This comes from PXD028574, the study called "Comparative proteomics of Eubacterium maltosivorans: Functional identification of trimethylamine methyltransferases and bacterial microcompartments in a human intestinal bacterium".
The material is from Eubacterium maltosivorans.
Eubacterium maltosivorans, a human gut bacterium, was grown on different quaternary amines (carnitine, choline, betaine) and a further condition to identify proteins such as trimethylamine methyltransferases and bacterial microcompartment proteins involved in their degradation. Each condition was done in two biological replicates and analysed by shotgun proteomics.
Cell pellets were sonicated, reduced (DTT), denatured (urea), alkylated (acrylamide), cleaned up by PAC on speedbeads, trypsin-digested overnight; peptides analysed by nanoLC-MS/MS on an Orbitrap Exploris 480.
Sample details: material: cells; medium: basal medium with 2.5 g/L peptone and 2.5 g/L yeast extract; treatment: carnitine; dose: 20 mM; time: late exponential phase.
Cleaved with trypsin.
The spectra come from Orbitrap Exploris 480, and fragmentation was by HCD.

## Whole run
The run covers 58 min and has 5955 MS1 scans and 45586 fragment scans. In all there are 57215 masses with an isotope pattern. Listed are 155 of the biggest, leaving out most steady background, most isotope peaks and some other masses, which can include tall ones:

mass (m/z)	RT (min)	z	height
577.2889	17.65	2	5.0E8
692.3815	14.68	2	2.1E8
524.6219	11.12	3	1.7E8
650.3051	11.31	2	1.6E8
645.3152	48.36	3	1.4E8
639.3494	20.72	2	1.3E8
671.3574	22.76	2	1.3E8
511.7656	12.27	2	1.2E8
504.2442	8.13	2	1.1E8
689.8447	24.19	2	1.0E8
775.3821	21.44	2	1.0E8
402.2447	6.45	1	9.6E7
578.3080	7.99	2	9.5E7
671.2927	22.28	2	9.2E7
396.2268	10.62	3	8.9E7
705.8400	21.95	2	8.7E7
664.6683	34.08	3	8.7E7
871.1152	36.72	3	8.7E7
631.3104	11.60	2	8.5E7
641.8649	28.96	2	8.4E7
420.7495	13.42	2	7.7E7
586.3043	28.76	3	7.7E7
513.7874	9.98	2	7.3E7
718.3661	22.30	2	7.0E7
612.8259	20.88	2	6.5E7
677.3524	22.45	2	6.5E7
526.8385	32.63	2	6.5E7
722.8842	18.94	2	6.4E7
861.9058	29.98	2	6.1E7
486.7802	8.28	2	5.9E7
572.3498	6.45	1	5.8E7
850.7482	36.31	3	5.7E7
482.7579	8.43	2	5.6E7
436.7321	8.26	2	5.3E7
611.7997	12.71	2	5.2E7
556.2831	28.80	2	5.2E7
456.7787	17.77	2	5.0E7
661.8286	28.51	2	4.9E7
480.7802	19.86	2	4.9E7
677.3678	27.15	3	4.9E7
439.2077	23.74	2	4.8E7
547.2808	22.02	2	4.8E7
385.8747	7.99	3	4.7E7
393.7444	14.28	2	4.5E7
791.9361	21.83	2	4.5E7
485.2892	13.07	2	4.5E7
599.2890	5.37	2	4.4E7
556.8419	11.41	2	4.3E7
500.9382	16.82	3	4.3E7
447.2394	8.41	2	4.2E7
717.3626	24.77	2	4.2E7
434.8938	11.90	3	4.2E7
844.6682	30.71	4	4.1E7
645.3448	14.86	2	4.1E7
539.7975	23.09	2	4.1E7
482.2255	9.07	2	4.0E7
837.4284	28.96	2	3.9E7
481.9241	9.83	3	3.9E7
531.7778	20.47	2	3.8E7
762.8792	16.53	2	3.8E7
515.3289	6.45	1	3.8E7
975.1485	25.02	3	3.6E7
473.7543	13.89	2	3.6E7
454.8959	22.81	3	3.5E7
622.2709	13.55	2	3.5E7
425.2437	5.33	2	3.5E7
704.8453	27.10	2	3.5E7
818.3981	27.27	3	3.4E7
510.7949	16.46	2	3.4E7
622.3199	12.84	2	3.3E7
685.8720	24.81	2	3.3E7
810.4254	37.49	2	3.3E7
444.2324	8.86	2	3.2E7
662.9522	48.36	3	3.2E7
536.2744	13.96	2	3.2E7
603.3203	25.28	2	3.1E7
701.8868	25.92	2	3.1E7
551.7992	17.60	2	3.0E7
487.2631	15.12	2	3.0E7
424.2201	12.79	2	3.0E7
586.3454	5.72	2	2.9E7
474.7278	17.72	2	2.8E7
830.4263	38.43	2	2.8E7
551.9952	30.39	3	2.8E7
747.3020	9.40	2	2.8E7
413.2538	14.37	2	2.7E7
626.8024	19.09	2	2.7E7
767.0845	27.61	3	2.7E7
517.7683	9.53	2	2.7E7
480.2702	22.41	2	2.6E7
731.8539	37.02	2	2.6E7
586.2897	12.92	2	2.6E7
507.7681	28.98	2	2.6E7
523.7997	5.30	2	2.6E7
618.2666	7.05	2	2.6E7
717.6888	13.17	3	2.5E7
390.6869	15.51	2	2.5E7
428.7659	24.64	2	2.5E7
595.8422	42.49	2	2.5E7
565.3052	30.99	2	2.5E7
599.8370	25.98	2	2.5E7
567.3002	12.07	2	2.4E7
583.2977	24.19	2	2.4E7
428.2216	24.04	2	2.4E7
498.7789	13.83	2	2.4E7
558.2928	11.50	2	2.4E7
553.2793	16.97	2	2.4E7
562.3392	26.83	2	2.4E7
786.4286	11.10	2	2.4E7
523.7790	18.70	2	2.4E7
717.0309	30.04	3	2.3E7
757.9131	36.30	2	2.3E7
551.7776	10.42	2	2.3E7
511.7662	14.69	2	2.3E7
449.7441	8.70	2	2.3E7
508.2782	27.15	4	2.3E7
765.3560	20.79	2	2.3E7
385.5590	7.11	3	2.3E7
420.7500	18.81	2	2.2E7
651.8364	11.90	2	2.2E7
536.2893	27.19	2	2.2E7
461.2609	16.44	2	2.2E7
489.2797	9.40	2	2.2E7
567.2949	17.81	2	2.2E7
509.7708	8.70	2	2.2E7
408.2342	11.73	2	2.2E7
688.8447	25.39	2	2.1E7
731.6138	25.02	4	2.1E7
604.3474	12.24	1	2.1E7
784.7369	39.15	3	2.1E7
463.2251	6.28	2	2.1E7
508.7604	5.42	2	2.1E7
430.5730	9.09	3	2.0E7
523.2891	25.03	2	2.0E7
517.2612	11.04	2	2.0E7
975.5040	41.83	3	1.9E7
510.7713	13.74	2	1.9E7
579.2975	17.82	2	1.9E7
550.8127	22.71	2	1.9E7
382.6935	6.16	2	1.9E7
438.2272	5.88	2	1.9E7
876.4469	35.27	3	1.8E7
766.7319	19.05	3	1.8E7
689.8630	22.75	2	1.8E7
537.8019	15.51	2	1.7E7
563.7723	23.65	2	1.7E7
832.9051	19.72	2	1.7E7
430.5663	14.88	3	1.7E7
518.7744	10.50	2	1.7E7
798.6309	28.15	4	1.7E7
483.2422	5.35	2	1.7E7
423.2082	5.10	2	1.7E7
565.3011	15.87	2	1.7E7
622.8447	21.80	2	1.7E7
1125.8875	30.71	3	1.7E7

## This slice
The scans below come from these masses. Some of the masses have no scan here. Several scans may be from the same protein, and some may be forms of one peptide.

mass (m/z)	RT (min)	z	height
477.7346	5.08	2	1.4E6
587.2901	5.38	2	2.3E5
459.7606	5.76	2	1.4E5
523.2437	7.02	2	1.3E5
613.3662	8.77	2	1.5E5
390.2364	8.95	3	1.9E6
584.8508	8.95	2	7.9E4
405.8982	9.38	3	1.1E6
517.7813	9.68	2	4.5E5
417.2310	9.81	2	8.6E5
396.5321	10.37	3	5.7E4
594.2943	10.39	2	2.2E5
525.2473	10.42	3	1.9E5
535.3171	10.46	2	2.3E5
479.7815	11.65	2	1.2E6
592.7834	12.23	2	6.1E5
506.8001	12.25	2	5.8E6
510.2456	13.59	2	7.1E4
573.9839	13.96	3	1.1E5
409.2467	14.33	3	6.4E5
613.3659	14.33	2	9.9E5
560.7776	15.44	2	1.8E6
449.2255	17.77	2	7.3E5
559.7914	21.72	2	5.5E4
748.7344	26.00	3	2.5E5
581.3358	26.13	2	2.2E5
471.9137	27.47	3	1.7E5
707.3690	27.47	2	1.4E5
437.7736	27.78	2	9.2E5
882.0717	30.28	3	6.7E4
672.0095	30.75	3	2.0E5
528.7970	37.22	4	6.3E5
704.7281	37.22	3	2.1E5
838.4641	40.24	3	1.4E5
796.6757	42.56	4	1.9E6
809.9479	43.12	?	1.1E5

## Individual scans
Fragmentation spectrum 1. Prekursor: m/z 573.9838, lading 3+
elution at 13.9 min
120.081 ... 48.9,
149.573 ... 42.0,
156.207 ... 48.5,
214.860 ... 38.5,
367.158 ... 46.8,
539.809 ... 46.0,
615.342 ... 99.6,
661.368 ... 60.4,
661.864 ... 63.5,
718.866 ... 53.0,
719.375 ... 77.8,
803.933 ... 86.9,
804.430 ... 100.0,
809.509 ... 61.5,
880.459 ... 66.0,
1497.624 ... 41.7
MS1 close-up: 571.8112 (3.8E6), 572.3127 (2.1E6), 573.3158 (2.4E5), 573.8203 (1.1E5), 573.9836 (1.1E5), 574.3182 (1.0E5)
Peptide: IGIDGSVVVHQPAGKDK
Confidence: strong
Source protein: Acetate kinase (ackA, A0A4P9CFG8)
Fragment annotation:
120.081 ... 48.9 <?>,
149.573 ... 42.0 <?>,
156.207 ... 48.5 <?>,
214.860 ... 38.5 <?>,
367.158 ... 46.8 <?>,
539.809 ... 46.0 <y10++>,
615.342 ... 99.6 <y6+>,
661.368 ... 60.4 <y13++>,
661.864 ... 63.5 <y13++ isotope>,
718.866 ... 53.0 <y14++>,
719.375 ... 77.8 <?>,
803.933 ... 86.9 <y16++>,
804.430 ... 100.0 <y16++ isotope>,
809.509 ... 61.5 <?>,
880.459 ... 66.0 <y8+>,
1497.624 ... 41.7 <?>

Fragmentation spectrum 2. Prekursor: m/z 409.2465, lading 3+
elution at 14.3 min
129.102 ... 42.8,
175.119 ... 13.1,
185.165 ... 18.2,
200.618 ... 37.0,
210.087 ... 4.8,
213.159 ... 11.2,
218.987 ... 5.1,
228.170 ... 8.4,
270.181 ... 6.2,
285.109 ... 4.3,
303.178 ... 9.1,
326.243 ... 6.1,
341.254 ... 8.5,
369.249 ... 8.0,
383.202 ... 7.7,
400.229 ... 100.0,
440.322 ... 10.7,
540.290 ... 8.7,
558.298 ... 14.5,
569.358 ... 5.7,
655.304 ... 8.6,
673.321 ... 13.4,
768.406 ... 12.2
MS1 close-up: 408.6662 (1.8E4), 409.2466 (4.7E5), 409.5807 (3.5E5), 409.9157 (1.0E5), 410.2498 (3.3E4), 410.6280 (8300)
Peptide: VKIVLDGTPQR
Confidence: very strong
Source protein: Large ribosomal subunit protein bL28 (rpmB, A0A4P9C6C1)
Fragment annotation:
129.102 ... 42.8 <?>,
175.119 ... 13.1 <y1+>,
185.165 ... 18.2 <int(IV-CO)>,
200.618 ... 37.0 <y3++>,
210.087 ... 4.8 <?>,
213.159 ... 11.2 <int(IV)>,
218.987 ... 5.1 <?>,
228.170 ... 8.4 <b2+>,
270.181 ... 6.2 <?>,
285.109 ... 4.3 <?>,
303.178 ... 9.1 <y2+>,
326.243 ... 6.1 <int(IVL)>,
341.254 ... 8.5 <b3+>,
369.249 ... 8.0 <?>,
383.202 ... 7.7 <y3-NH3+>,
400.229 ... 100.0 <y3+>,
440.322 ... 10.7 <b4+>,
540.290 ... 8.7 <y5-H2O+>,
558.298 ... 14.5 <y5+>,
569.358 ... 5.7 <?>,
655.304 ... 8.6 <?>,
673.321 ... 13.4 <y6+>,
768.406 ... 12.2 <?>

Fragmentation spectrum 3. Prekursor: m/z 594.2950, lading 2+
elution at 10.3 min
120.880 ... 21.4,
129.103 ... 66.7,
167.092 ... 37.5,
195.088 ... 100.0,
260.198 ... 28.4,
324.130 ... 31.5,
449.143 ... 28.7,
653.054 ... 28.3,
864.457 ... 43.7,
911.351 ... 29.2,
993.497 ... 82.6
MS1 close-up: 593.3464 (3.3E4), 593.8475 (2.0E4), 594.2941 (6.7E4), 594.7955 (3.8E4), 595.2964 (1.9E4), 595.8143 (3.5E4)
Peptide: GHENTGFGGALK
Confidence: strong
Source protein: DUF362 domain-containing protein (CPZ25_005940, A0A2A5T8E3)
Fragment annotation:
120.880 ... 21.4 <?>,
129.103 ... 66.7 <y1-H2O+>,
167.092 ... 37.5 <a2+>,
195.088 ... 100.0 <b2+>,
260.198 ... 28.4 <y2+>,
324.130 ... 31.5 <b3+>,
449.143 ... 28.7 <?>,
653.054 ... 28.3 <?>,
864.457 ... 43.7 <y9+>,
911.351 ... 29.2 <?>,
993.497 ... 82.6 <y10+>

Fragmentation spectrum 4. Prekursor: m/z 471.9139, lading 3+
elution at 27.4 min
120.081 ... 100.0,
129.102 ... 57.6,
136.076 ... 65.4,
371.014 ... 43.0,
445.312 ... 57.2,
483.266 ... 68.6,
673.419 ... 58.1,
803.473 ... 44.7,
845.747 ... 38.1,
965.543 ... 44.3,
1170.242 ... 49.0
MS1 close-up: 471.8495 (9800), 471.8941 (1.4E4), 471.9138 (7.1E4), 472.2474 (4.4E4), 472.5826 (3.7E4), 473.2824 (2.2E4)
Peptide: ETAFYEDILGKK
Confidence: strong
Source protein: SEC-C domain-containing protein (CPZ25_016850, A0A4P9CDZ7)
Fragment annotation:
120.081 ... 100.0 <Imm-F>,
129.102 ... 57.6 <y1-H2O+>,
136.076 ... 65.4 <Imm-Y>,
371.014 ... 43.0 <?>,
445.312 ... 57.2 <y4+>,
483.266 ... 68.6 <y8++>,
673.419 ... 58.1 <y6+>,
803.473 ... 44.7 <?>,
845.747 ... 38.1 <?>,
965.543 ... 44.3 <y8+>,
1170.242 ... 49.0 <?>

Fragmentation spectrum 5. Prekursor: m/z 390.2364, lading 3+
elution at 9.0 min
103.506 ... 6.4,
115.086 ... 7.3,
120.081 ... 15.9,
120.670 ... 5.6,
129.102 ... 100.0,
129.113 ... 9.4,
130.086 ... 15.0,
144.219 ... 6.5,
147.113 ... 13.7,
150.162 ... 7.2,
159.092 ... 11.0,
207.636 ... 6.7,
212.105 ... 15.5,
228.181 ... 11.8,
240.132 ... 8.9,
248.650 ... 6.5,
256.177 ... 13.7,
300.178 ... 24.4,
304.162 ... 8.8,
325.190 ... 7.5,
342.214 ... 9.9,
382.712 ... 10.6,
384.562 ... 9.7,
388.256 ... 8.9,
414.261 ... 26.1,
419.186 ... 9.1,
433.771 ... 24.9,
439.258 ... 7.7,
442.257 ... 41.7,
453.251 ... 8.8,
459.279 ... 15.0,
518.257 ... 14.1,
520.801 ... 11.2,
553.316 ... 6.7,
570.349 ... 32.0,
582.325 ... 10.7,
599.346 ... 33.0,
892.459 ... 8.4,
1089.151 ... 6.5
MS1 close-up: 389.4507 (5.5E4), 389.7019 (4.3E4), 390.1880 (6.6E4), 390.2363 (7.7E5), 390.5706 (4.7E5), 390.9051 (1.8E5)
Peptide: RVWKPNLQK
Confidence: very strong
Source protein: Large ribosomal subunit protein bL28 (rpmB, A0A4P9C6C1)
Fragment annotation:
103.506 ... 6.4 <?>,
115.086 ... 7.3 <?>,
120.081 ... 15.9 <b2-NH3++>,
120.670 ... 5.6 <?>,
129.102 ... 100.0 <y1-H2O+>,
129.113 ... 9.4 <a1+>,
130.086 ... 15.0 <y1-NH3+>,
144.219 ... 6.5 <?>,
147.113 ... 13.7 <y1+>,
150.162 ... 7.2 <?>,
159.092 ... 11.0 <Imm-W>,
207.636 ... 6.7 <?>,
212.105 ... 15.5 <int(PN)>,
228.181 ... 11.8 <a2+>,
240.132 ... 8.9 <?>,
248.650 ... 6.5 <?>,
256.177 ... 13.7 <b2+>,
300.178 ... 24.4 <y5++>,
304.162 ... 8.8 <?>,
325.190 ... 7.5 <?>,
342.214 ... 9.9 <?>,
382.712 ... 10.6 <b6-NH3++>,
384.562 ... 9.7 <p-NH3+++>,
388.256 ... 8.9 <y3+>,
414.261 ... 26.1 <a3+>,
419.186 ... 9.1 <?>,
433.771 ... 24.9 <?>,
439.258 ... 7.7 <b7-NH3++>,
442.257 ... 41.7 <b3+>,
453.251 ... 8.8 <?>,
459.279 ... 15.0 <?>,
518.257 ... 14.1 <?>,
520.801 ... 11.2 <?>,
553.316 ... 6.7 <b4-NH3+>,
570.349 ... 32.0 <b4+>,
582.325 ... 10.7 <y5-NH3+>,
599.346 ... 33.0 <y5+>,
892.459 ... 8.4 <?>,
1089.151 ... 6.5 <?>

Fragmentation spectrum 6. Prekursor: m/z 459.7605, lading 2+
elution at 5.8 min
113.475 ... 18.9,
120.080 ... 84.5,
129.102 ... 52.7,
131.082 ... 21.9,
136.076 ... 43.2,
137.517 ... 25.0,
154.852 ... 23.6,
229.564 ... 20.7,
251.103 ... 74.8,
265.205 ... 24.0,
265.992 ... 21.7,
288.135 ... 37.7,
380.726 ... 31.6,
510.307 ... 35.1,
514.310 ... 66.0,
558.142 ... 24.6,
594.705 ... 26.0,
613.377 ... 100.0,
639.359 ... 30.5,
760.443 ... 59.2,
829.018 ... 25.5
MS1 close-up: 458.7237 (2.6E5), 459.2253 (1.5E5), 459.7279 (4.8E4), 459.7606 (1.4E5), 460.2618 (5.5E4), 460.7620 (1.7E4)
Peptide: GTFVNRPK
Confidence: strong
Source protein: GntR family transcriptional regulator (CPZ25_002175, A0A4P9C4B6)
Fragment annotation:
113.475 ... 18.9 <?>,
120.080 ... 84.5 <Imm-F>,
129.102 ... 52.7 <y1-H2O+>,
131.082 ... 21.9 <a2+>,
136.076 ... 43.2 <?>,
137.517 ... 25.0 <?>,
154.852 ... 23.6 <?>,
229.564 ... 20.7 <?>,
251.103 ... 74.8 <?>,
265.205 ... 24.0 <?>,
265.992 ... 21.7 <?>,
288.135 ... 37.7 <b3-H2O+>,
380.726 ... 31.6 <y6++>,
510.307 ... 35.1 <?>,
514.310 ... 66.0 <y4+>,
558.142 ... 24.6 <?>,
594.705 ... 26.0 <?>,
613.377 ... 100.0 <y5+>,
639.359 ... 30.5 <?>,
760.443 ... 59.2 <y6+>,
829.018 ... 25.5 <?>

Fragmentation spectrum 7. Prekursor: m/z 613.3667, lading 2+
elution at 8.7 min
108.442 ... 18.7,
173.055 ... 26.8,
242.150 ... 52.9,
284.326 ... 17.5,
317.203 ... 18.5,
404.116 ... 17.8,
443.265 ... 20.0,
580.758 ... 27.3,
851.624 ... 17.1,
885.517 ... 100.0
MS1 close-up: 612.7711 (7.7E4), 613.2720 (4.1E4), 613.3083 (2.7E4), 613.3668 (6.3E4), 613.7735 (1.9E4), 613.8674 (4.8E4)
Peptide: LQVPEKDIKR
Confidence: weak
Source protein: V-type ATP synthase subunit E (CPZ25_003365, A0A4P9C4W3), if the peptide is right
Fragment annotation:
108.442 ... 18.7 <?>,
173.055 ... 26.8 <?>,
242.150 ... 52.9 <b2+>,
284.326 ... 17.5 <?>,
317.203 ... 18.5 <?>,
404.116 ... 17.8 <?>,
443.265 ... 20.0 <y7++>,
580.758 ... 27.3 <?>,
851.624 ... 17.1 <?>,
885.517 ... 100.0 <y7+>

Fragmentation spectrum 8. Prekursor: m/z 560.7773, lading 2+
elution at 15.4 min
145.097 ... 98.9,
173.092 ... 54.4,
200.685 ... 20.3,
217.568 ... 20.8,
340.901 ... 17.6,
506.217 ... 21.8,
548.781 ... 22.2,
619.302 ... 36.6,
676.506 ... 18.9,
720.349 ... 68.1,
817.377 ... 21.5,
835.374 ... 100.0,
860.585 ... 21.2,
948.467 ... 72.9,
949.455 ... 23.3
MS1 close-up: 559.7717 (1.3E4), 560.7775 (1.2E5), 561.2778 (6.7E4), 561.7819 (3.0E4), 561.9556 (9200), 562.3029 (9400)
Peptide: TALDTLDESR
Confidence: very strong
Source protein: V-type ATP synthase subunit E (CPZ25_003365, A0A4P9C4W3)
Fragment annotation:
145.097 ... 98.9 <a2+>,
173.092 ... 54.4 <b2+>,
200.685 ... 20.3 <?>,
217.568 ... 20.8 <?>,
340.901 ... 17.6 <?>,
506.217 ... 21.8 <y4+>,
548.781 ... 22.2 <?>,
619.302 ... 36.6 <y5+>,
676.506 ... 18.9 <?>,
720.349 ... 68.1 <y6+>,
817.377 ... 21.5 <?>,
835.374 ... 100.0 <y7+>,
860.585 ... 21.2 <?>,
948.467 ... 72.9 <y8+>,
949.455 ... 23.3 <?>

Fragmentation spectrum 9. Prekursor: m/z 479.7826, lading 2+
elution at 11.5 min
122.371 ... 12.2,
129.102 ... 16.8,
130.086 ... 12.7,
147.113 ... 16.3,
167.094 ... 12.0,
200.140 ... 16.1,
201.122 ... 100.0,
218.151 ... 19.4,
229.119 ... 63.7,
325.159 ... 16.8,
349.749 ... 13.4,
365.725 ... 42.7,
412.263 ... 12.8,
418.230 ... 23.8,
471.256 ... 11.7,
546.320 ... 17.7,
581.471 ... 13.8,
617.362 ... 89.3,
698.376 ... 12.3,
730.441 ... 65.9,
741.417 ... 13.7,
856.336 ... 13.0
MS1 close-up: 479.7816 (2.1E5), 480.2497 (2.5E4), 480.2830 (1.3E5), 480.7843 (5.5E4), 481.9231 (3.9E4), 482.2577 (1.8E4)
Peptide: DLLAKAEAK
Confidence: very strong
Source protein: Phosphoglycerate kinase (pgk, A0A4V1GMC8)
Fragment annotation:
122.371 ... 12.2 <?>,
129.102 ... 16.8 <y1-H2O+>,
130.086 ... 12.7 <y1-NH3+>,
147.113 ... 16.3 <y1+>,
167.094 ... 12.0 <?>,
200.140 ... 16.1 <y2-H2O+>,
201.122 ... 100.0 <a2+>,
218.151 ... 19.4 <y2+>,
229.119 ... 63.7 <b2+>,
325.159 ... 16.8 <?>,
349.749 ... 13.4 <?>,
365.725 ... 42.7 <y7++>,
412.263 ... 12.8 <?>,
418.230 ... 23.8 <y4+>,
471.256 ... 11.7 <?>,
546.320 ... 17.7 <y5+>,
581.471 ... 13.8 <?>,
617.362 ... 89.3 <y6+>,
698.376 ... 12.3 <?>,
730.441 ... 65.9 <y7+>,
741.417 ... 13.7 <b7+>,
856.336 ... 13.0 <?>

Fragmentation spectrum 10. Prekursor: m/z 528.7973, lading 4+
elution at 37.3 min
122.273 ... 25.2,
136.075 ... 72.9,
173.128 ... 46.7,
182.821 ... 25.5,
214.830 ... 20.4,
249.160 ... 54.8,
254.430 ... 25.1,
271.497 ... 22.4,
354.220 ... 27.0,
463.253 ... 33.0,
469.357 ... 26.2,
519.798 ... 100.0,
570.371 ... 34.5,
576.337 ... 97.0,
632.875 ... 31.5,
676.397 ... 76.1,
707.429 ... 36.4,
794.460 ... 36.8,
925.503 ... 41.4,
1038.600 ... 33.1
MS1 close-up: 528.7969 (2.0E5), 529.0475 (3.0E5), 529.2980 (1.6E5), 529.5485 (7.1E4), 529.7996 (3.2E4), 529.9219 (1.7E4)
Peptide: YILDQGASLILMSHLGRPK
Confidence: strong
Source protein: Phosphoglycerate kinase (pgk, A0A4V1GMC8)
Fragment annotation:
122.273 ... 25.2 <?>,
136.075 ... 72.9 <Imm-Y>,
173.128 ... 46.7 <?>,
182.821 ... 25.5 <?>,
214.830 ... 20.4 <?>,
249.160 ... 54.8 <a2+>,
254.430 ... 25.1 <?>,
271.497 ... 22.4 <?>,
354.220 ... 27.0 <y6++>,
463.253 ... 33.0 <y8++>,
469.357 ... 26.2 <?>,
519.798 ... 100.0 <y9++>,
570.371 ... 34.5 <y5+>,
576.337 ... 97.0 <y10++>,
632.875 ... 31.5 <y11++>,
676.397 ... 76.1 <y12++>,
707.429 ... 36.4 <y6+>,
794.460 ... 36.8 <y7+>,
925.503 ... 41.4 <y8+>,
1038.600 ... 33.1 <y9+>

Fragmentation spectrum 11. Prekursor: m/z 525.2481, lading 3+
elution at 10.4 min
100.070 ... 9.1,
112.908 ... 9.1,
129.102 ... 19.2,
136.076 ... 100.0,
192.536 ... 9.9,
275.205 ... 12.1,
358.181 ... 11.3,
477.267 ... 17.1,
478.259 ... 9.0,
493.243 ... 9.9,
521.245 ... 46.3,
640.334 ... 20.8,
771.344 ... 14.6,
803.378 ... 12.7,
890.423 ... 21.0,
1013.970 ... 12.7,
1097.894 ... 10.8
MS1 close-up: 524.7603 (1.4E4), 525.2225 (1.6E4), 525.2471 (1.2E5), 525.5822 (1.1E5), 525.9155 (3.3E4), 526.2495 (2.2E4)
Peptide: RSNYYSYYSDKK
Confidence: very strong
Source protein: Cytidylate kinase-like family protein (CPZ25_005995, A0A2A5T8T4)
Fragment annotation:
100.070 ... 9.1 <?>,
112.908 ... 9.1 <?>,
129.102 ... 19.2 <y1-H2O+>,
136.076 ... 100.0 <Imm-Y>,
192.536 ... 9.9 <?>,
275.205 ... 12.1 <y2+>,
358.181 ... 11.3 <b3+>,
477.267 ... 17.1 <y4+>,
478.259 ... 9.0 <?>,
493.243 ... 9.9 <?>,
521.245 ... 46.3 <b4+>,
640.334 ... 20.8 <y5+>,
771.344 ... 14.6 <b6+>,
803.378 ... 12.7 <y6+>,
890.423 ... 21.0 <y7+>,
1013.970 ... 12.7 <?>,
1097.894 ... 10.8 <?>

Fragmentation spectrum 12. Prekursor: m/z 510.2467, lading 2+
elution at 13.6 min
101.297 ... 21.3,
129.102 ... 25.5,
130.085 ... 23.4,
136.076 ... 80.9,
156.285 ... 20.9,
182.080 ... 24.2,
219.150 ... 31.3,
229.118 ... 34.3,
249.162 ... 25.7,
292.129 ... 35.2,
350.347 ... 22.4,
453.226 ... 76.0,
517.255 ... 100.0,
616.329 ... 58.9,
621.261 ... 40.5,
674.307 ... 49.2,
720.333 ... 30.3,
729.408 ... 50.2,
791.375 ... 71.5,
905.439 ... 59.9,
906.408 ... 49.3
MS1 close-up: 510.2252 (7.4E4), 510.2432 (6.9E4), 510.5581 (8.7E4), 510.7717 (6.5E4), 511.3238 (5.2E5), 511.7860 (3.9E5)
Peptide: IDAVDAEMR
Confidence: very strong
Source protein: Chorismate mutase (CPZ25_016560, A0A4P9CD71)
Fragment annotation:
101.297 ... 21.3 <?>,
129.102 ... 25.5 <?>,
130.085 ... 23.4 <?>,
136.076 ... 80.9 <?>,
156.285 ... 20.9 <?>,
182.080 ... 24.2 <?>,
219.150 ... 31.3 <?>,
229.118 ... 34.3 <b2+>,
249.162 ... 25.7 <?>,
292.129 ... 35.2 <?>,
350.347 ... 22.4 <?>,
453.226 ... 76.0 <?>,
517.255 ... 100.0 <?>,
616.329 ... 58.9 <?>,
621.261 ... 40.5 <y5+>,
674.307 ... 49.2 <?>,
720.333 ... 30.3 <y6+>,
729.408 ... 50.2 <?>,
791.375 ... 71.5 <y7+>,
905.439 ... 59.9 <?>,
906.408 ... 49.3 <y8+>

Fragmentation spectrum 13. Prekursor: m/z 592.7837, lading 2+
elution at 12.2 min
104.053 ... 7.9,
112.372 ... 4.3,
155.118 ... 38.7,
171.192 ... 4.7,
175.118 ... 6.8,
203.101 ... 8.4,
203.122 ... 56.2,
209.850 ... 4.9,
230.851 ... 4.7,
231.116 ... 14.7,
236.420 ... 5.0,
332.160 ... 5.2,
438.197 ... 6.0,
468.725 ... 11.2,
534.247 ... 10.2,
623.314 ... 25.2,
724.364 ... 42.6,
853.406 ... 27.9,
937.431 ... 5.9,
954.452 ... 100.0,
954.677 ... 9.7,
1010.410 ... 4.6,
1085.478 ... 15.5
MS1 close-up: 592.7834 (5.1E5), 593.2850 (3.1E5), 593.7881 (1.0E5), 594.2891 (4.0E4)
Peptide: VMTETGEYVR
Confidence: very strong
Source protein: Polyphosphate kinase (ppk, A0A4P9CCK7)
Fragment annotation:
104.053 ... 7.9 <Imm-M>,
112.372 ... 4.3 <?>,
155.118 ... 38.7 <?>,
171.192 ... 4.7 <?>,
175.118 ... 6.8 <y1+>,
203.101 ... 8.4 <?>,
203.122 ... 56.2 <a2+>,
209.850 ... 4.9 <?>,
230.851 ... 4.7 <?>,
231.116 ... 14.7 <b2+>,
236.420 ... 5.0 <?>,
332.160 ... 5.2 <b3+>,
438.197 ... 6.0 <?>,
468.725 ... 11.2 <y8-H2O++>,
534.247 ... 10.2 <y9-H2O++>,
623.314 ... 25.2 <y5+>,
724.364 ... 42.6 <y6+>,
853.406 ... 27.9 <y7+>,
937.431 ... 5.9 <y8-NH3+>,
954.452 ... 100.0 <y8+>,
954.677 ... 9.7 <?>,
1010.410 ... 4.6 <?>,
1085.478 ... 15.5 <y9+>

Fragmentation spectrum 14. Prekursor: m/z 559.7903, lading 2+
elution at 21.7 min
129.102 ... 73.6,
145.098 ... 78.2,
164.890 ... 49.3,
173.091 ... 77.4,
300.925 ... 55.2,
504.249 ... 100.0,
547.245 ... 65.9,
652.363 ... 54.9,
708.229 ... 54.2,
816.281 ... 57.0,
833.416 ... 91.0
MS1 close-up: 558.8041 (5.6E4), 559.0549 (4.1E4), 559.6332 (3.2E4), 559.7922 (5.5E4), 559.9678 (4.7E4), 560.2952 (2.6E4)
Peptide: TAISELPEMK
Confidence: strong
Source protein: Sirohydrochlorin cobaltochelatase (CPZ25_016805, A0A4P9CBL3)
Fragment annotation:
129.102 ... 73.6 <y1-H2O+>,
145.098 ... 78.2 <a2+>,
164.890 ... 49.3 <?>,
173.091 ... 77.4 <b2+>,
300.925 ... 55.2 <?>,
504.249 ... 100.0 <y4+>,
547.245 ... 65.9 <?>,
652.363 ... 54.9 <?>,
708.229 ... 54.2 <?>,
816.281 ... 57.0 <?>,
833.416 ... 91.0 <y7+>

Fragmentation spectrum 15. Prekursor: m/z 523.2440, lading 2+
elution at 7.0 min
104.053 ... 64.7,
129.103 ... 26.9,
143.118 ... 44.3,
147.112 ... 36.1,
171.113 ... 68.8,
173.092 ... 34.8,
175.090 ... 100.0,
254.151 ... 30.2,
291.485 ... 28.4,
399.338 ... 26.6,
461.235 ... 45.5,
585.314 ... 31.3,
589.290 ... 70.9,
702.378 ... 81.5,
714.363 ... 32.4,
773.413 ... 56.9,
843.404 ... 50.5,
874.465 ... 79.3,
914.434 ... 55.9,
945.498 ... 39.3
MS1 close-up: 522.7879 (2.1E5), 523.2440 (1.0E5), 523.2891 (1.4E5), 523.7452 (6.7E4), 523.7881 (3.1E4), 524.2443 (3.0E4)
Peptide: MAEEGHIMK
Confidence: very strong
Source protein: Methylmalonyl-CoA mutase (CPZ25_012270, A0A4P9CB54)
Fragment annotation:
104.053 ... 64.7 <Imm-M>,
129.103 ... 26.9 <y1-H2O+>,
143.118 ... 44.3 <?>,
147.112 ... 36.1 <y1+>,
171.113 ... 68.8 <?>,
173.092 ... 34.8 <?>,
175.090 ... 100.0 <a2+>,
254.151 ... 30.2 <?>,
291.485 ... 28.4 <?>,
399.338 ... 26.6 <?>,
461.235 ... 45.5 <?>,
585.314 ... 31.3 <y5+>,
589.290 ... 70.9 <?>,
702.378 ... 81.5 <?>,
714.363 ... 32.4 <y6+>,
773.413 ... 56.9 <?>,
843.404 ... 50.5 <y7+>,
874.465 ... 79.3 <?>,
914.434 ... 55.9 <y8+>,
945.498 ... 39.3 <?>
Further peaks fit a co-eluting peptide: VATAIQDQAK (2+), giving b2+ 171.113, y4+ 461.235, y5+ 589.290, y6+ 702.378, y7+ 773.413, y8+ 874.465, y9+ 945.498

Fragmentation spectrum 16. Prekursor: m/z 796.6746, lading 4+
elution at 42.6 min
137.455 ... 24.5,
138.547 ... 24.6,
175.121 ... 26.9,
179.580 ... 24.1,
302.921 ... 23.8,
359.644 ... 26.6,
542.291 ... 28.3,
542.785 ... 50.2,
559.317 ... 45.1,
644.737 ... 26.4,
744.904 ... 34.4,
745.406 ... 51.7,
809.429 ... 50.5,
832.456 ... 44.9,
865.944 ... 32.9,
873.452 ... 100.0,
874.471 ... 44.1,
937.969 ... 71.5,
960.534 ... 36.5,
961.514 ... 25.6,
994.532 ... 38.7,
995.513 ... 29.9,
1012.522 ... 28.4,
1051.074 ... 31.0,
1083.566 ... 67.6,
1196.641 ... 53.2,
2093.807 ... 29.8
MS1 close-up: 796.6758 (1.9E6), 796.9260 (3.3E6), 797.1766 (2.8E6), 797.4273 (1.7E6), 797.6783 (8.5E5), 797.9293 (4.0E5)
Peptide: ILEKANEDVALIEQETAEKVQSSVAAIER
Confidence: strong
Source protein: V-type ATP synthase subunit E (CPZ25_003365, A0A4P9C4W3)
Fragment annotation:
137.455 ... 24.5 <?>,
138.547 ... 24.6 <?>,
175.121 ... 26.9 <y1+>,
179.580 ... 24.1 <?>,
302.921 ... 23.8 <?>,
359.644 ... 26.6 <?>,
542.291 ... 28.3 <b10++>,
542.785 ... 50.2 <?>,
559.317 ... 45.1 <y5+>,
644.737 ... 26.4 <?>,
744.904 ... 34.4 <y14++>,
745.406 ... 51.7 <y7+>,
809.429 ... 50.5 <y15++>,
832.456 ... 44.9 <y8+>,
865.944 ... 32.9 <?>,
873.452 ... 100.0 <y16++>,
874.471 ... 44.1 <?>,
937.969 ... 71.5 <y17++>,
960.534 ... 36.5 <?>,
961.514 ... 25.6 <?>,
994.532 ... 38.7 <y18++>,
995.513 ... 29.9 <b9-NH3+>,
1012.522 ... 28.4 <b9+>,
1051.074 ... 31.0 <y19++>,
1083.566 ... 67.6 <b10+>,
1196.641 ... 53.2 <b11+>,
2093.807 ... 29.8 <?>

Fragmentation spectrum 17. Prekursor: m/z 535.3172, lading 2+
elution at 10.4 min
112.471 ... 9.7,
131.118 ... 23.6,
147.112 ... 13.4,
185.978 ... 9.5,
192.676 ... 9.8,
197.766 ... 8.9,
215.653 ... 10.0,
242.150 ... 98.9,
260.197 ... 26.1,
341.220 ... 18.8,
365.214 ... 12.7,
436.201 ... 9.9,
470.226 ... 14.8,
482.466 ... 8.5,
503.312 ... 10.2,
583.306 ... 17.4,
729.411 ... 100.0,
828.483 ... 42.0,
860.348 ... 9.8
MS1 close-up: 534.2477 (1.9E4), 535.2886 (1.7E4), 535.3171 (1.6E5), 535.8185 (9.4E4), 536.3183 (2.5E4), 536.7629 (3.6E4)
Peptide: LQVPEKDIK
Confidence: very strong
Source protein: V-type ATP synthase subunit E (CPZ25_003365, A0A4P9C4W3)
Fragment annotation:
112.471 ... 9.7 <?>,
131.118 ... 23.6 <?>,
147.112 ... 13.4 <y1+>,
185.978 ... 9.5 <?>,
192.676 ... 9.8 <?>,
197.766 ... 8.9 <?>,
215.653 ... 10.0 <?>,
242.150 ... 98.9 <b2+>,
260.197 ... 26.1 <y2+>,
341.220 ... 18.8 <b3+>,
365.214 ... 12.7 <y6++>,
436.201 ... 9.9 <?>,
470.226 ... 14.8 <int(PEKD)>,
482.466 ... 8.5 <?>,
503.312 ... 10.2 <y4+>,
583.306 ... 17.4 <int(PEKDI)>,
729.411 ... 100.0 <y6+>,
828.483 ... 42.0 <y7+>,
860.348 ... 9.8 <?>

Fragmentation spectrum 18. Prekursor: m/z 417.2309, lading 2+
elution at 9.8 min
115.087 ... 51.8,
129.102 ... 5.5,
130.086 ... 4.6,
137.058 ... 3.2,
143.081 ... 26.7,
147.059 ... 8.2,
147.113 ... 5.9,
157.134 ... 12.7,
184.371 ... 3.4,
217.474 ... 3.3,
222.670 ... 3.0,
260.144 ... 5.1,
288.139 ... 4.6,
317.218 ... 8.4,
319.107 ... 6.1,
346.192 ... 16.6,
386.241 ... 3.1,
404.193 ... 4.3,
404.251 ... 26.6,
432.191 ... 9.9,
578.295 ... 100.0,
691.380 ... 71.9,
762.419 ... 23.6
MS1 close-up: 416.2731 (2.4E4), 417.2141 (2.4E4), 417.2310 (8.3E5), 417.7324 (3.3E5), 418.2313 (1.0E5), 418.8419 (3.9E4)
Peptide: AAIC[+71.0371]SGLK
Confidence: strong
Source protein: Acetate kinase (ackA, A0A4P9CFG8)
Fragment annotation:
115.087 ... 51.8 <a2+>,
129.102 ... 5.5 <y1-H2O+>,
130.086 ... 4.6 <y1-NH3+>,
137.058 ... 3.2 <?>,
143.081 ... 26.7 <b2+>,
147.059 ... 8.2 <?>,
147.113 ... 5.9 <y1+>,
157.134 ... 12.7 <?>,
184.371 ... 3.4 <?>,
217.474 ... 3.3 <?>,
222.670 ... 3.0 <?>,
260.144 ... 5.1 <int(IC[+71.0371]-CO)>,
288.139 ... 4.6 <int(IC[+71.0371])>,
317.218 ... 8.4 <y3+>,
319.107 ... 6.1 <int(C[+71.0371]SG)>,
346.192 ... 16.6 <y6++>,
386.241 ... 3.1 <y4-H2O+>,
404.193 ... 4.3 <?>,
404.251 ... 26.6 <y4+>,
432.191 ... 9.9 <int(IC[+71.0371]SG)>,
578.295 ... 100.0 <y5+>,
691.380 ... 71.9 <y6+>,
762.419 ... 23.6 <y7+>

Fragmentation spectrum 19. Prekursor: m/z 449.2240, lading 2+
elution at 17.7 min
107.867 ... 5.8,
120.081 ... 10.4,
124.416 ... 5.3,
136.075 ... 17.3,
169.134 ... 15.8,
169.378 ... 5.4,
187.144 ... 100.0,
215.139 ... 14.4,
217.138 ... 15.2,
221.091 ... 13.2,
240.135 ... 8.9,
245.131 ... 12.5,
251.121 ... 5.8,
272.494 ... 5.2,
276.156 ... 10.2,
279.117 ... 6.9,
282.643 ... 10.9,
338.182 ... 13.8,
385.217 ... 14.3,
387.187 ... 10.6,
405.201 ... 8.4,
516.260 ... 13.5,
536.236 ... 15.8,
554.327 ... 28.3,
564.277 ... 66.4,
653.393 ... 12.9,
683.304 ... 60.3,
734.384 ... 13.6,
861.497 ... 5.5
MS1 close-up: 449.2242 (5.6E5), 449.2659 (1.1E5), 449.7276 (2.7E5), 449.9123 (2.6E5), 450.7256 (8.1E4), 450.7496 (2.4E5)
Peptide: TLFMEEK
Confidence: moderate
Source protein: Methylmalonyl-CoA mutase (CPZ25_012270, A0A4P9CB54), if the peptide is right
Fragment annotation:
107.867 ... 5.8 <?>,
120.081 ... 10.4 <Imm-F>,
124.416 ... 5.3 <?>,
136.075 ... 17.3 <?>,
169.134 ... 15.8 <?>,
169.378 ... 5.4 <?>,
187.144 ... 100.0 <a2+>,
215.139 ... 14.4 <b2+>,
217.138 ... 15.2 <?>,
221.091 ... 13.2 <?>,
240.135 ... 8.9 <?>,
245.131 ... 12.5 <?>,
251.121 ... 5.8 <int(FM-CO)>,
272.494 ... 5.2 <?>,
276.156 ... 10.2 <y2+>,
279.117 ... 6.9 <int(FM)>,
282.643 ... 10.9 <?>,
338.182 ... 13.8 <?>,
385.217 ... 14.3 <?>,
387.187 ... 10.6 <y3-H2O+>,
405.201 ... 8.4 <y3+>,
516.260 ... 13.5 <?>,
536.236 ... 15.8 <y4+>,
554.327 ... 28.3 <?>,
564.277 ... 66.4 <?>,
653.393 ... 12.9 <?>,
683.304 ... 60.3 <y5+>,
734.384 ... 13.6 <?>,
861.497 ... 5.5 <?>

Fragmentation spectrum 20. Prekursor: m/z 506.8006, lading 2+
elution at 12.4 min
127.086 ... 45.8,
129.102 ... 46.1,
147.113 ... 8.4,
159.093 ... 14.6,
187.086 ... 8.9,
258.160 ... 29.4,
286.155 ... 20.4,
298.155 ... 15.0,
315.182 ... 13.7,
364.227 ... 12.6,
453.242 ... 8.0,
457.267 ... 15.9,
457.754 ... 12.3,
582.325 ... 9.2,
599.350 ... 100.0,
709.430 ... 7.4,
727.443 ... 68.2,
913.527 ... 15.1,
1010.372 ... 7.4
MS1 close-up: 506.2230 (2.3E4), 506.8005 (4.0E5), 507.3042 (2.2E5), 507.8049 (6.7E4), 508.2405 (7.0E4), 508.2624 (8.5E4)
Compared with scan 5, this peptide measures about 156.10 Da lighter. Recurring here: scan 5's y1+ and y5+. Moved by the same mass: that scan's b3+ to 286.155 (b2+ here).
Peptide: VWKPNLQK
Confidence: very strong
Source protein: Large ribosomal subunit protein bL28 (rpmB, A0A4P9C6C1)
Fragment annotation:
127.086 ... 45.8 <?>,
129.102 ... 46.1 <y1-H2O+>,
147.113 ... 8.4 <y1+>,
159.093 ... 14.6 <Imm-W>,
187.086 ... 8.9 <?>,
258.160 ... 29.4 <a2+>,
286.155 ... 20.4 <b2+>,
298.155 ... 15.0 <?>,
315.182 ... 13.7 <int(WK)>,
364.227 ... 12.6 <y6++>,
453.242 ... 8.0 <?>,
457.267 ... 15.9 <y7++>,
457.754 ... 12.3 <?>,
582.325 ... 9.2 <y5-NH3+>,
599.350 ... 100.0 <y5+>,
709.430 ... 7.4 <?>,
727.443 ... 68.2 <y6+>,
913.527 ... 15.1 <y7+>,
1010.372 ... 7.4 <?>

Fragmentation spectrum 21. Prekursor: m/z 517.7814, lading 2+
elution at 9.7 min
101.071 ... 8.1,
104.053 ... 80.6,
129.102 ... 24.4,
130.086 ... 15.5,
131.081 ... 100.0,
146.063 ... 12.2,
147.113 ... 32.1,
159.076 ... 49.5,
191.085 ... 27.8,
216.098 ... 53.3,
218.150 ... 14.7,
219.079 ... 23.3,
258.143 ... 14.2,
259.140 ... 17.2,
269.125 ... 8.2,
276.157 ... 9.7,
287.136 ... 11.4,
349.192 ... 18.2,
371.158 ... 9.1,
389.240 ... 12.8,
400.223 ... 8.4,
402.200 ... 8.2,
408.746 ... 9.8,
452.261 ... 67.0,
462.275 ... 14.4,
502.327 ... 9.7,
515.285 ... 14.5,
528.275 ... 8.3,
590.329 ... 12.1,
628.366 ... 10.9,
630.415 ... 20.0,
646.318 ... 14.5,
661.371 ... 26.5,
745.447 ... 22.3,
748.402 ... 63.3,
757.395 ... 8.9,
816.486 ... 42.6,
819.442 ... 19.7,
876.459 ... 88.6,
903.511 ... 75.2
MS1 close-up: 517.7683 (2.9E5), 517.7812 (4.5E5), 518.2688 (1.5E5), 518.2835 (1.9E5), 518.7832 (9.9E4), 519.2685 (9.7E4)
Peptide: MSADKIIEK
Confidence: very strong
Source protein: V-type ATP synthase subunit E (CPZ25_003365, A0A4P9C4W3)
Fragment annotation:
101.071 ... 8.1 <?>,
104.053 ... 80.6 <Imm-M>,
129.102 ... 24.4 <y1-H2O+>,
130.086 ... 15.5 <y1-NH3+>,
131.081 ... 100.0 <?>,
146.063 ... 12.2 <?>,
147.113 ... 32.1 <y1+>,
159.076 ... 49.5 <?>,
191.085 ... 27.8 <a2+>,
216.098 ... 53.3 <?>,
218.150 ... 14.7 <?>,
219.079 ... 23.3 <b2+>,
258.143 ... 14.2 <y2-H2O+>,
259.140 ... 17.2 <?>,
269.125 ... 8.2 <?>,
276.157 ... 9.7 <y2+>,
287.136 ... 11.4 <?>,
349.192 ... 18.2 <?>,
371.158 ... 9.1 <?>,
389.240 ... 12.8 <y3+>,
400.223 ... 8.4 <?>,
402.200 ... 8.2 <int(SADK)>,
408.746 ... 9.8 <y7++>,
452.261 ... 67.0 <y8++>,
462.275 ... 14.4 <?>,
502.327 ... 9.7 <y4+>,
515.285 ... 14.5 <?>,
528.275 ... 8.3 <?>,
590.329 ... 12.1 <?>,
628.366 ... 10.9 <?>,
630.415 ... 20.0 <y5+>,
646.318 ... 14.5 <b6+>,
661.371 ... 26.5 <?>,
745.447 ... 22.3 <y6+>,
748.402 ... 63.3 <?>,
757.395 ... 8.9 <?>,
816.486 ... 42.6 <y7+>,
819.442 ... 19.7 <?>,
876.459 ... 88.6 <?>,
903.511 ... 75.2 <y8+>
Further peaks fit a co-eluting peptide: SAGASAQLMAK (2+), giving b2+ 159.076, b3+ 216.098, y2+ 218.150, b4+ 287.136, y3+ 349.192, y4+ 462.275, y6+ 661.371, y7+ 748.402, y8+ 819.442, y9+ 876.459

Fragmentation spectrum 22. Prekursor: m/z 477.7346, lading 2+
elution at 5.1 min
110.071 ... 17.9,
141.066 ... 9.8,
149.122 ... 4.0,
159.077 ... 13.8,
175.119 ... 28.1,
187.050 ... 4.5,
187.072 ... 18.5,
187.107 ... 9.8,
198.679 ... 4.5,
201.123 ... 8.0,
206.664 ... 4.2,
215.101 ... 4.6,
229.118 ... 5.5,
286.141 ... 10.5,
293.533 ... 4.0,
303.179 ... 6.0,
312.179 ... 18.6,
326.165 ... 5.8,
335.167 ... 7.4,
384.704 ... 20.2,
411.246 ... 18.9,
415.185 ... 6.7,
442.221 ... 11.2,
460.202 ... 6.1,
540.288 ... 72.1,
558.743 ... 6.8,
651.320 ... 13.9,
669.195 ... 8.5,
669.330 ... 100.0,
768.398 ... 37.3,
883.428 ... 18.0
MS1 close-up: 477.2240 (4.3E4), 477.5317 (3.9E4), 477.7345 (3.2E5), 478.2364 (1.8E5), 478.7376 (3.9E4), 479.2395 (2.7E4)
Peptide: ADVEEVHR
Confidence: very strong
Source protein: V-type ATP synthase subunit E (CPZ25_003365, A0A4P9C4W3)
Fragment annotation:
110.071 ... 17.9 <Imm-H>,
141.066 ... 9.8 <?>,
149.122 ... 4.0 <?>,
159.077 ... 13.8 <a2+>,
175.119 ... 28.1 <y1+>,
187.050 ... 4.5 <?>,
187.072 ... 18.5 <b2+>,
187.107 ... 9.8 <int(DV-CO)>,
198.679 ... 4.5 <?>,
201.123 ... 8.0 <int(VE-CO)>,
206.664 ... 4.2 <?>,
215.101 ... 4.6 <int(DV)>,
229.118 ... 5.5 <int(VE)>,
286.141 ... 10.5 <b3+>,
293.533 ... 4.0 <?>,
303.179 ... 6.0 <?>,
312.179 ... 18.6 <y2+>,
326.165 ... 5.8 <y5-H2O++>,
335.167 ... 7.4 <y5++>,
384.704 ... 20.2 <y6++>,
411.246 ... 18.9 <y3+>,
415.185 ... 6.7 <b4+>,
442.221 ... 11.2 <y7++>,
460.202 ... 6.1 <?>,
540.288 ... 72.1 <y4+>,
558.743 ... 6.8 <?>,
651.320 ... 13.9 <y5-H2O+>,
669.195 ... 8.5 <?>,
669.330 ... 100.0 <y5+>,
768.398 ... 37.3 <y6+>,
883.428 ... 18.0 <y7+>

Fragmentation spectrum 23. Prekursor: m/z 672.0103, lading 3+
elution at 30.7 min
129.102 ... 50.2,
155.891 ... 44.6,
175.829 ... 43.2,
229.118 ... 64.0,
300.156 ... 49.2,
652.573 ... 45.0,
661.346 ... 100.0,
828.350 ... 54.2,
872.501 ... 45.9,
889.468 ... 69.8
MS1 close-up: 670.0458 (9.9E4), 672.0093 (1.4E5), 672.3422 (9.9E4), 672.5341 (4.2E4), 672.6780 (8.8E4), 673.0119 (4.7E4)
Peptide: IDAIPADQMGLDIGVETQK
Confidence: weak
Source protein: Phosphoglycerate kinase (pgk, A0A4V1GMC8), if the peptide is right
Fragment annotation:
129.102 ... 50.2 <y1-H2O+>,
155.891 ... 44.6 <?>,
175.829 ... 43.2 <?>,
229.118 ... 64.0 <b2+>,
300.156 ... 49.2 <b3+>,
652.573 ... 45.0 <?>,
661.346 ... 100.0 <y6+>,
828.350 ... 54.2 <?>,
872.501 ... 45.9 <?>,
889.468 ... 69.8 <y8+>

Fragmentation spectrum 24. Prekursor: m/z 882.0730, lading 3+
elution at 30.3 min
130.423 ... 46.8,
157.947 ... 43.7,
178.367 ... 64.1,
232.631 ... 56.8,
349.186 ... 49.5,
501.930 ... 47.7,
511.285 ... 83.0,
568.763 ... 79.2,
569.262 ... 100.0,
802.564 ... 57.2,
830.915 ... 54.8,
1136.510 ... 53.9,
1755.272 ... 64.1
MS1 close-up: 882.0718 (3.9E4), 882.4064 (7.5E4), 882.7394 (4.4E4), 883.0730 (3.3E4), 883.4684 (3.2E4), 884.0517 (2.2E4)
Peptide: SLYEEWKEAASVDPEEDEKAYR
Confidence: weak
Source protein: SEC-C domain-containing protein (CPZ25_016850, A0A4P9CDZ7), if the peptide is right
Fragment annotation:
130.423 ... 46.8 <?>,
157.947 ... 43.7 <?>,
178.367 ... 64.1 <?>,
232.631 ... 56.8 <?>,
349.186 ... 49.5 <?>,
501.930 ... 47.7 <?>,
511.285 ... 83.0 <?>,
568.763 ... 79.2 <b9++>,
569.262 ... 100.0 <b9++ isotope>,
802.564 ... 57.2 <?>,
830.915 ... 54.8 <?>,
1136.510 ... 53.9 <b9+>,
1755.272 ... 64.1 <?>

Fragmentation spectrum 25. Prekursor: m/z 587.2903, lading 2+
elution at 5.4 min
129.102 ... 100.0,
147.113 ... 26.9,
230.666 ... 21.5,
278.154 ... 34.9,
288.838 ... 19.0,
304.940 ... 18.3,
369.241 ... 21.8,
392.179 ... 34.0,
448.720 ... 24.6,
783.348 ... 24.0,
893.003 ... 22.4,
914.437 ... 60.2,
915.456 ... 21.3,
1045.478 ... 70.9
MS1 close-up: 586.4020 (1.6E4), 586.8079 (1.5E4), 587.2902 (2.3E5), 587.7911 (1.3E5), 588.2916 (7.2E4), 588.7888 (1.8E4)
Peptide: KMAEEGHIMK
Confidence: very strong
Source protein: Methylmalonyl-CoA mutase (CPZ25_012270, A0A4P9CB54)
Fragment annotation:
129.102 ... 100.0 <y1-H2O+>,
147.113 ... 26.9 <y1+>,
230.666 ... 21.5 <?>,
278.154 ... 34.9 <y2+>,
288.838 ... 19.0 <?>,
304.940 ... 18.3 <?>,
369.241 ... 21.8 <?>,
392.179 ... 34.0 <b7++>,
448.720 ... 24.6 <b8++>,
783.348 ... 24.0 <b7+>,
893.003 ... 22.4 <?>,
914.437 ... 60.2 <y8+>,
915.456 ... 21.3 <?>,
1045.478 ... 70.9 <y9+>

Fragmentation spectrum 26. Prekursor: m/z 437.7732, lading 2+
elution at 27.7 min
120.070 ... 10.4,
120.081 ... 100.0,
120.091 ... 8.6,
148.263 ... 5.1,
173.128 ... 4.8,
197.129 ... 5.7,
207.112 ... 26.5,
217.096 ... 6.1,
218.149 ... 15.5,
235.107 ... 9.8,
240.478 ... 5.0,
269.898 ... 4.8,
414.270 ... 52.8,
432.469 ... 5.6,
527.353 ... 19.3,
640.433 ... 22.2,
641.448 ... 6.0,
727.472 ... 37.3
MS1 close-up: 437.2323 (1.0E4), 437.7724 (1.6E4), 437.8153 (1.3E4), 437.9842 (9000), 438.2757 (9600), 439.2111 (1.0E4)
Peptide: FSLLPVAK
Confidence: very strong
Source protein: Phosphoglycerate kinase (pgk, A0A4V1GMC8)
Fragment annotation:
120.070 ... 10.4 <?>,
120.081 ... 100.0 <Imm-F>,
120.091 ... 8.6 <?>,
148.263 ... 5.1 <?>,
173.128 ... 4.8 <?>,
197.129 ... 5.7 <int(PV)>,
207.112 ... 26.5 <a2+>,
217.096 ... 6.1 <b2-H2O+>,
218.149 ... 15.5 <y2+>,
235.107 ... 9.8 <b2+>,
240.478 ... 5.0 <?>,
269.898 ... 4.8 <?>,
414.270 ... 52.8 <y4+>,
432.469 ... 5.6 <?>,
527.353 ... 19.3 <y5+>,
640.433 ... 22.2 <y6+>,
641.448 ... 6.0 <?>,
727.472 ... 37.3 <y7+>

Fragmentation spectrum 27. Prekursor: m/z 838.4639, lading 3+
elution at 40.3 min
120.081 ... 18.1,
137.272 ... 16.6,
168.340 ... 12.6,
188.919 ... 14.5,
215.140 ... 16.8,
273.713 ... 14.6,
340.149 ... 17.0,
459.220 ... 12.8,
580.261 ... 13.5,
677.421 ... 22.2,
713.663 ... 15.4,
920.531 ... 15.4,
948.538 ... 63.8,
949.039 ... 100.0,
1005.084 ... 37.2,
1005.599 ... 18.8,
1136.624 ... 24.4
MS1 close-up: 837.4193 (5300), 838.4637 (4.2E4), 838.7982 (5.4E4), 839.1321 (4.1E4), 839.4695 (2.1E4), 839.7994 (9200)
Peptide: ELDFIGGALEDPKRPFVAILGGAK
Confidence: weak
Source protein: Phosphoglycerate kinase (pgk, A0A4V1GMC8), if the peptide is right
Fragment annotation:
120.081 ... 18.1 <Imm-F>,
137.272 ... 16.6 <?>,
168.340 ... 12.6 <?>,
188.919 ... 14.5 <?>,
215.140 ... 16.8 <a2+>,
273.713 ... 14.6 <?>,
340.149 ... 17.0 <b3-H2O+>,
459.220 ... 12.8 <?>,
580.261 ... 13.5 <?>,
677.421 ... 22.2 <y13++>,
713.663 ... 15.4 <?>,
920.531 ... 15.4 <?>,
948.538 ... 63.8 <y19++>,
949.039 ... 100.0 <y19++ isotope>,
1005.084 ... 37.2 <y20++>,
1005.599 ... 18.8 <?>,
1136.624 ... 24.4 <?>

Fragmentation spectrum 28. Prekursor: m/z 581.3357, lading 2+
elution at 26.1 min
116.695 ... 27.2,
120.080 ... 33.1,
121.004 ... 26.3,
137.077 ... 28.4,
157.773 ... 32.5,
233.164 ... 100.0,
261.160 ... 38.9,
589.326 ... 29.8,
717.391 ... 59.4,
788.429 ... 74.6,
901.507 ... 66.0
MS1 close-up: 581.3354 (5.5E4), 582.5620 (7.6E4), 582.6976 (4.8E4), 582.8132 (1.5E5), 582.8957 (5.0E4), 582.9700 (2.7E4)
Peptide: LFLAQSDVIR
Confidence: strong
Source protein: Cytidylate kinase-like family protein (CPZ25_005995, A0A2A5T8T4)
Fragment annotation:
116.695 ... 27.2 <?>,
120.080 ... 33.1 <Imm-F>,
121.004 ... 26.3 <?>,
137.077 ... 28.4 <?>,
157.773 ... 32.5 <?>,
233.164 ... 100.0 <a2+>,
261.160 ... 38.9 <b2+>,
589.326 ... 29.8 <y5+>,
717.391 ... 59.4 <y6+>,
788.429 ... 74.6 <y7+>,
901.507 ... 66.0 <y8+>

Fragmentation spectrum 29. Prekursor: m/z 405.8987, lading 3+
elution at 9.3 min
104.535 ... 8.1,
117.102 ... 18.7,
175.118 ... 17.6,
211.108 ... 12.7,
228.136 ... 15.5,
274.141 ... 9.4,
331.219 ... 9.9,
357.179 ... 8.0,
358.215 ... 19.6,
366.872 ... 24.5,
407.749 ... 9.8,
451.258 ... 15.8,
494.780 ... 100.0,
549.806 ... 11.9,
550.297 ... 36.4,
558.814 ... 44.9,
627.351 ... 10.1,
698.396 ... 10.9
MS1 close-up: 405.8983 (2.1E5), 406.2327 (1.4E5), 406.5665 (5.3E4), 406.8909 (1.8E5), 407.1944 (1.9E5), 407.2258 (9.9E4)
Peptide: VQSSVAAIERR
Confidence: very strong
Source protein: V-type ATP synthase subunit E (CPZ25_003365, A0A4P9C4W3)
Fragment annotation:
104.535 ... 8.1 <?>,
117.102 ... 18.7 <?>,
175.118 ... 17.6 <y1+>,
211.108 ... 12.7 <b2-NH3+>,
228.136 ... 15.5 <b2+>,
274.141 ... 9.4 <int(SSV)>,
331.219 ... 9.9 <y2+>,
357.179 ... 8.0 <?>,
358.215 ... 19.6 <y6++>,
366.872 ... 24.5 <?>,
407.749 ... 9.8 <y7++>,
451.258 ... 15.8 <y8++>,
494.780 ... 100.0 <y9++>,
549.806 ... 11.9 <y10-H2O++>,
550.297 ... 36.4 <y10-NH3++>,
558.814 ... 44.9 <y10++>,
627.351 ... 10.1 <y5-NH3+>,
698.396 ... 10.9 <y6-NH3+>

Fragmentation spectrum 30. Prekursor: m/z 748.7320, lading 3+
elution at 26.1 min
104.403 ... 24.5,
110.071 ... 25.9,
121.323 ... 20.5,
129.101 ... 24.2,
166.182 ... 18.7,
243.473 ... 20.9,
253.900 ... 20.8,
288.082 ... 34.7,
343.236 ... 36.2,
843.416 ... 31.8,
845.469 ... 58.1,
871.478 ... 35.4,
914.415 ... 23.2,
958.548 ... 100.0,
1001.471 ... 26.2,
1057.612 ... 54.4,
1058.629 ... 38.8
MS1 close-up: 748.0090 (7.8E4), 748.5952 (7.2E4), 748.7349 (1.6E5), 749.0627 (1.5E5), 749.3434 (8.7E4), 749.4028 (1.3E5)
Peptide: TVHGAETFASSVVINDEVIKK
Confidence: strong
Source protein: Acetate kinase (ackA, A0A4P9CFG8)
Fragment annotation:
104.403 ... 24.5 <?>,
110.071 ... 25.9 <Imm-H>,
121.323 ... 20.5 <?>,
129.101 ... 24.2 <y1-H2O+>,
166.182 ... 18.7 <?>,
243.473 ... 20.9 <?>,
253.900 ... 20.8 <?>,
288.082 ... 34.7 <?>,
343.236 ... 36.2 <?>,
843.416 ... 31.8 <b8+>,
845.469 ... 58.1 <y7+>,
871.478 ... 35.4 <?>,
914.415 ... 23.2 <?>,
958.548 ... 100.0 <y8+>,
1001.471 ... 26.2 <b10+>,
1057.612 ... 54.4 <y9+>,
1058.629 ... 38.8 <?>

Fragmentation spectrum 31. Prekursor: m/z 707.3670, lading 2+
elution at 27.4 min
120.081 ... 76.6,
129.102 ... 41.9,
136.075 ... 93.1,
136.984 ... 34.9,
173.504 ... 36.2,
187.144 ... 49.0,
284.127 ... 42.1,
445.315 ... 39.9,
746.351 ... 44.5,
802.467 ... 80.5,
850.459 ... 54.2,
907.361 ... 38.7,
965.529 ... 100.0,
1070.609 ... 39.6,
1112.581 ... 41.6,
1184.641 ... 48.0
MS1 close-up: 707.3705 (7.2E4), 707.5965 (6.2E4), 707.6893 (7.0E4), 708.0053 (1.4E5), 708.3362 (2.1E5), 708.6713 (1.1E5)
Peptide: ETAFYEDILGKK
Confidence: strong
Source protein: SEC-C domain-containing protein (CPZ25_016850, A0A4P9CDZ7)
Fragment annotation:
120.081 ... 76.6 <Imm-F>,
129.102 ... 41.9 <y1-H2O+>,
136.075 ... 93.1 <Imm-Y>,
136.984 ... 34.9 <?>,
173.504 ... 36.2 <?>,
187.144 ... 49.0 <?>,
284.127 ... 42.1 <b3-H2O+>,
445.315 ... 39.9 <y4+>,
746.351 ... 44.5 <?>,
802.467 ... 80.5 <y7+>,
850.459 ... 54.2 <?>,
907.361 ... 38.7 <?>,
965.529 ... 100.0 <y8+>,
1070.609 ... 39.6 <?>,
1112.581 ... 41.6 <y9+>,
1184.641 ... 48.0 <?>

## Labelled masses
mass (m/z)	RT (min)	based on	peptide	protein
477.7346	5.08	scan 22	ADVEEVHR	V-type ATP synthase subunit E (A0A4P9C4W3)
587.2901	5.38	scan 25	KMAEEGHIMK	Methylmalonyl-CoA mutase (A0A4P9CB54)
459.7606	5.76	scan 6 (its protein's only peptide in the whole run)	GTFVNRPK	GntR family transcriptional regulator (A0A4P9C4B6) (rests on one peptide)
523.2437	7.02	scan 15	MAEEGHIMK	Methylmalonyl-CoA mutase (A0A4P9CB54)
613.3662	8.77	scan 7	LQVPEKDIKR (uncertain)	V-type ATP synthase subunit E (A0A4P9C4W3), if the peptide is right
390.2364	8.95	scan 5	RVWKPNLQK	rpmB
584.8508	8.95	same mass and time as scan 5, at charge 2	RVWKPNLQK	rpmB
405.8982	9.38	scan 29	VQSSVAAIERR	V-type ATP synthase subunit E (A0A4P9C4W3)
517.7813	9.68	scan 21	MSADKIIEK	V-type ATP synthase subunit E (A0A4P9C4W3)
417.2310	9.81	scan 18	AAIC[+71.0371]SGLK	ackA
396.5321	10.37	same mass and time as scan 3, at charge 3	GHENTGFGGALK	DUF362 domain-containing protein (A0A2A5T8E3)
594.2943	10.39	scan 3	GHENTGFGGALK	DUF362 domain-containing protein (A0A2A5T8E3)
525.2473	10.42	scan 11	RSNYYSYYSDKK	Cytidylate kinase-like family protein (A0A2A5T8T4)
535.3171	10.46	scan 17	LQVPEKDIK	V-type ATP synthase subunit E (A0A4P9C4W3)
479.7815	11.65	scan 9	DLLAKAEAK	pgk
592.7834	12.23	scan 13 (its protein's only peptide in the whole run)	VMTETGEYVR	ppk (rests on one peptide)
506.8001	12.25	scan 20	VWKPNLQK	rpmB
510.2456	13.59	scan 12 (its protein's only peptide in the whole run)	IDAVDAEMR	Chorismate mutase (A0A4P9CD71) (rests on one peptide)
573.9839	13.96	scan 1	IGIDGSVVVHQPAGKDK	ackA
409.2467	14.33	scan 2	VKIVLDGTPQR	rpmB
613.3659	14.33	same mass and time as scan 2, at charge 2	VKIVLDGTPQR	rpmB
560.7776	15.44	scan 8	TALDTLDESR	V-type ATP synthase subunit E (A0A4P9C4W3)
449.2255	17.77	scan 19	TLFMEEK (uncertain)	Methylmalonyl-CoA mutase (A0A4P9CB54), if the peptide is right
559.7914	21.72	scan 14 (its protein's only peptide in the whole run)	TAISELPEMK	Sirohydrochlorin cobaltochelatase (A0A4P9CBL3) (rests on one peptide)
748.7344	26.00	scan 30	TVHGAETFASSVVINDEVIKK	ackA
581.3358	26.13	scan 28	LFLAQSDVIR	Cytidylate kinase-like family protein (A0A2A5T8T4)
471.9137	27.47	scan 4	ETAFYEDILGKK	SEC-C domain-containing protein (A0A4P9CDZ7)
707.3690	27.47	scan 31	ETAFYEDILGKK	SEC-C domain-containing protein (A0A4P9CDZ7)
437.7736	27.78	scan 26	FSLLPVAK	pgk
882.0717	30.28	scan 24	SLYEEWKEAASVDPEEDEKAYR (uncertain)	SEC-C domain-containing protein (A0A4P9CDZ7), if the peptide is right
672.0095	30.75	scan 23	IDAIPADQMGLDIGVETQK (uncertain)	pgk, if the peptide is right
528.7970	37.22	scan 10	YILDQGASLILMSHLGRPK	pgk
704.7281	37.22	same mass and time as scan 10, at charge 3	YILDQGASLILMSHLGRPK	pgk
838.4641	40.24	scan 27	ELDFIGGALEDPKRPFVAILGGAK (uncertain)	pgk, if the peptide is right
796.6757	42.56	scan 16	ILEKANEDVALIEQETAEKVQSSVAAIER	V-type ATP synthase subunit E (A0A4P9C4W3)
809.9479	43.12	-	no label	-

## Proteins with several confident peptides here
- Scans 1, 18 and 30: 3 peptides of Acetate kinase (ackA, A0A4P9CFG8). These scans cover residues 34-50, 92-112 and 340-347 of its 396 residues.
- Scans 2, 5 and 20: 3 peptides of Large ribosomal subunit protein bL28 (rpmB, A0A4P9C6C1). These scans cover residues 27-46 of its 62 residues.
- Scans 8, 16, 17, 21, 22 and 29: 6 peptides of V-type ATP synthase subunit E (CPZ25_003365, A0A4P9C4W3). These scans cover residues 1-39, 53-60, 91-100 and 120-128 of its 201 residues. Scan 7 may belong here too.
- Scans 9, 10 and 26: 3 peptides of Phosphoglycerate kinase (pgk, A0A4V1GMC8). These scans cover residues 46-64, 71-78 and 250-258 of its 395 residues. Scans 23 and 27 may belong here too.
- Scans 11 and 28: 2 peptides of Cytidylate kinase-like family protein (CPZ25_005995, A0A2A5T8T4). These scans cover residues 90-99 and 162-173 of its 213 residues.
- Scans 15 and 25: 2 peptides of Methylmalonyl-CoA mutase (CPZ25_012270, A0A4P9CB54). These scans cover residues 53-62 of its 581 residues. Scan 19 may belong here too.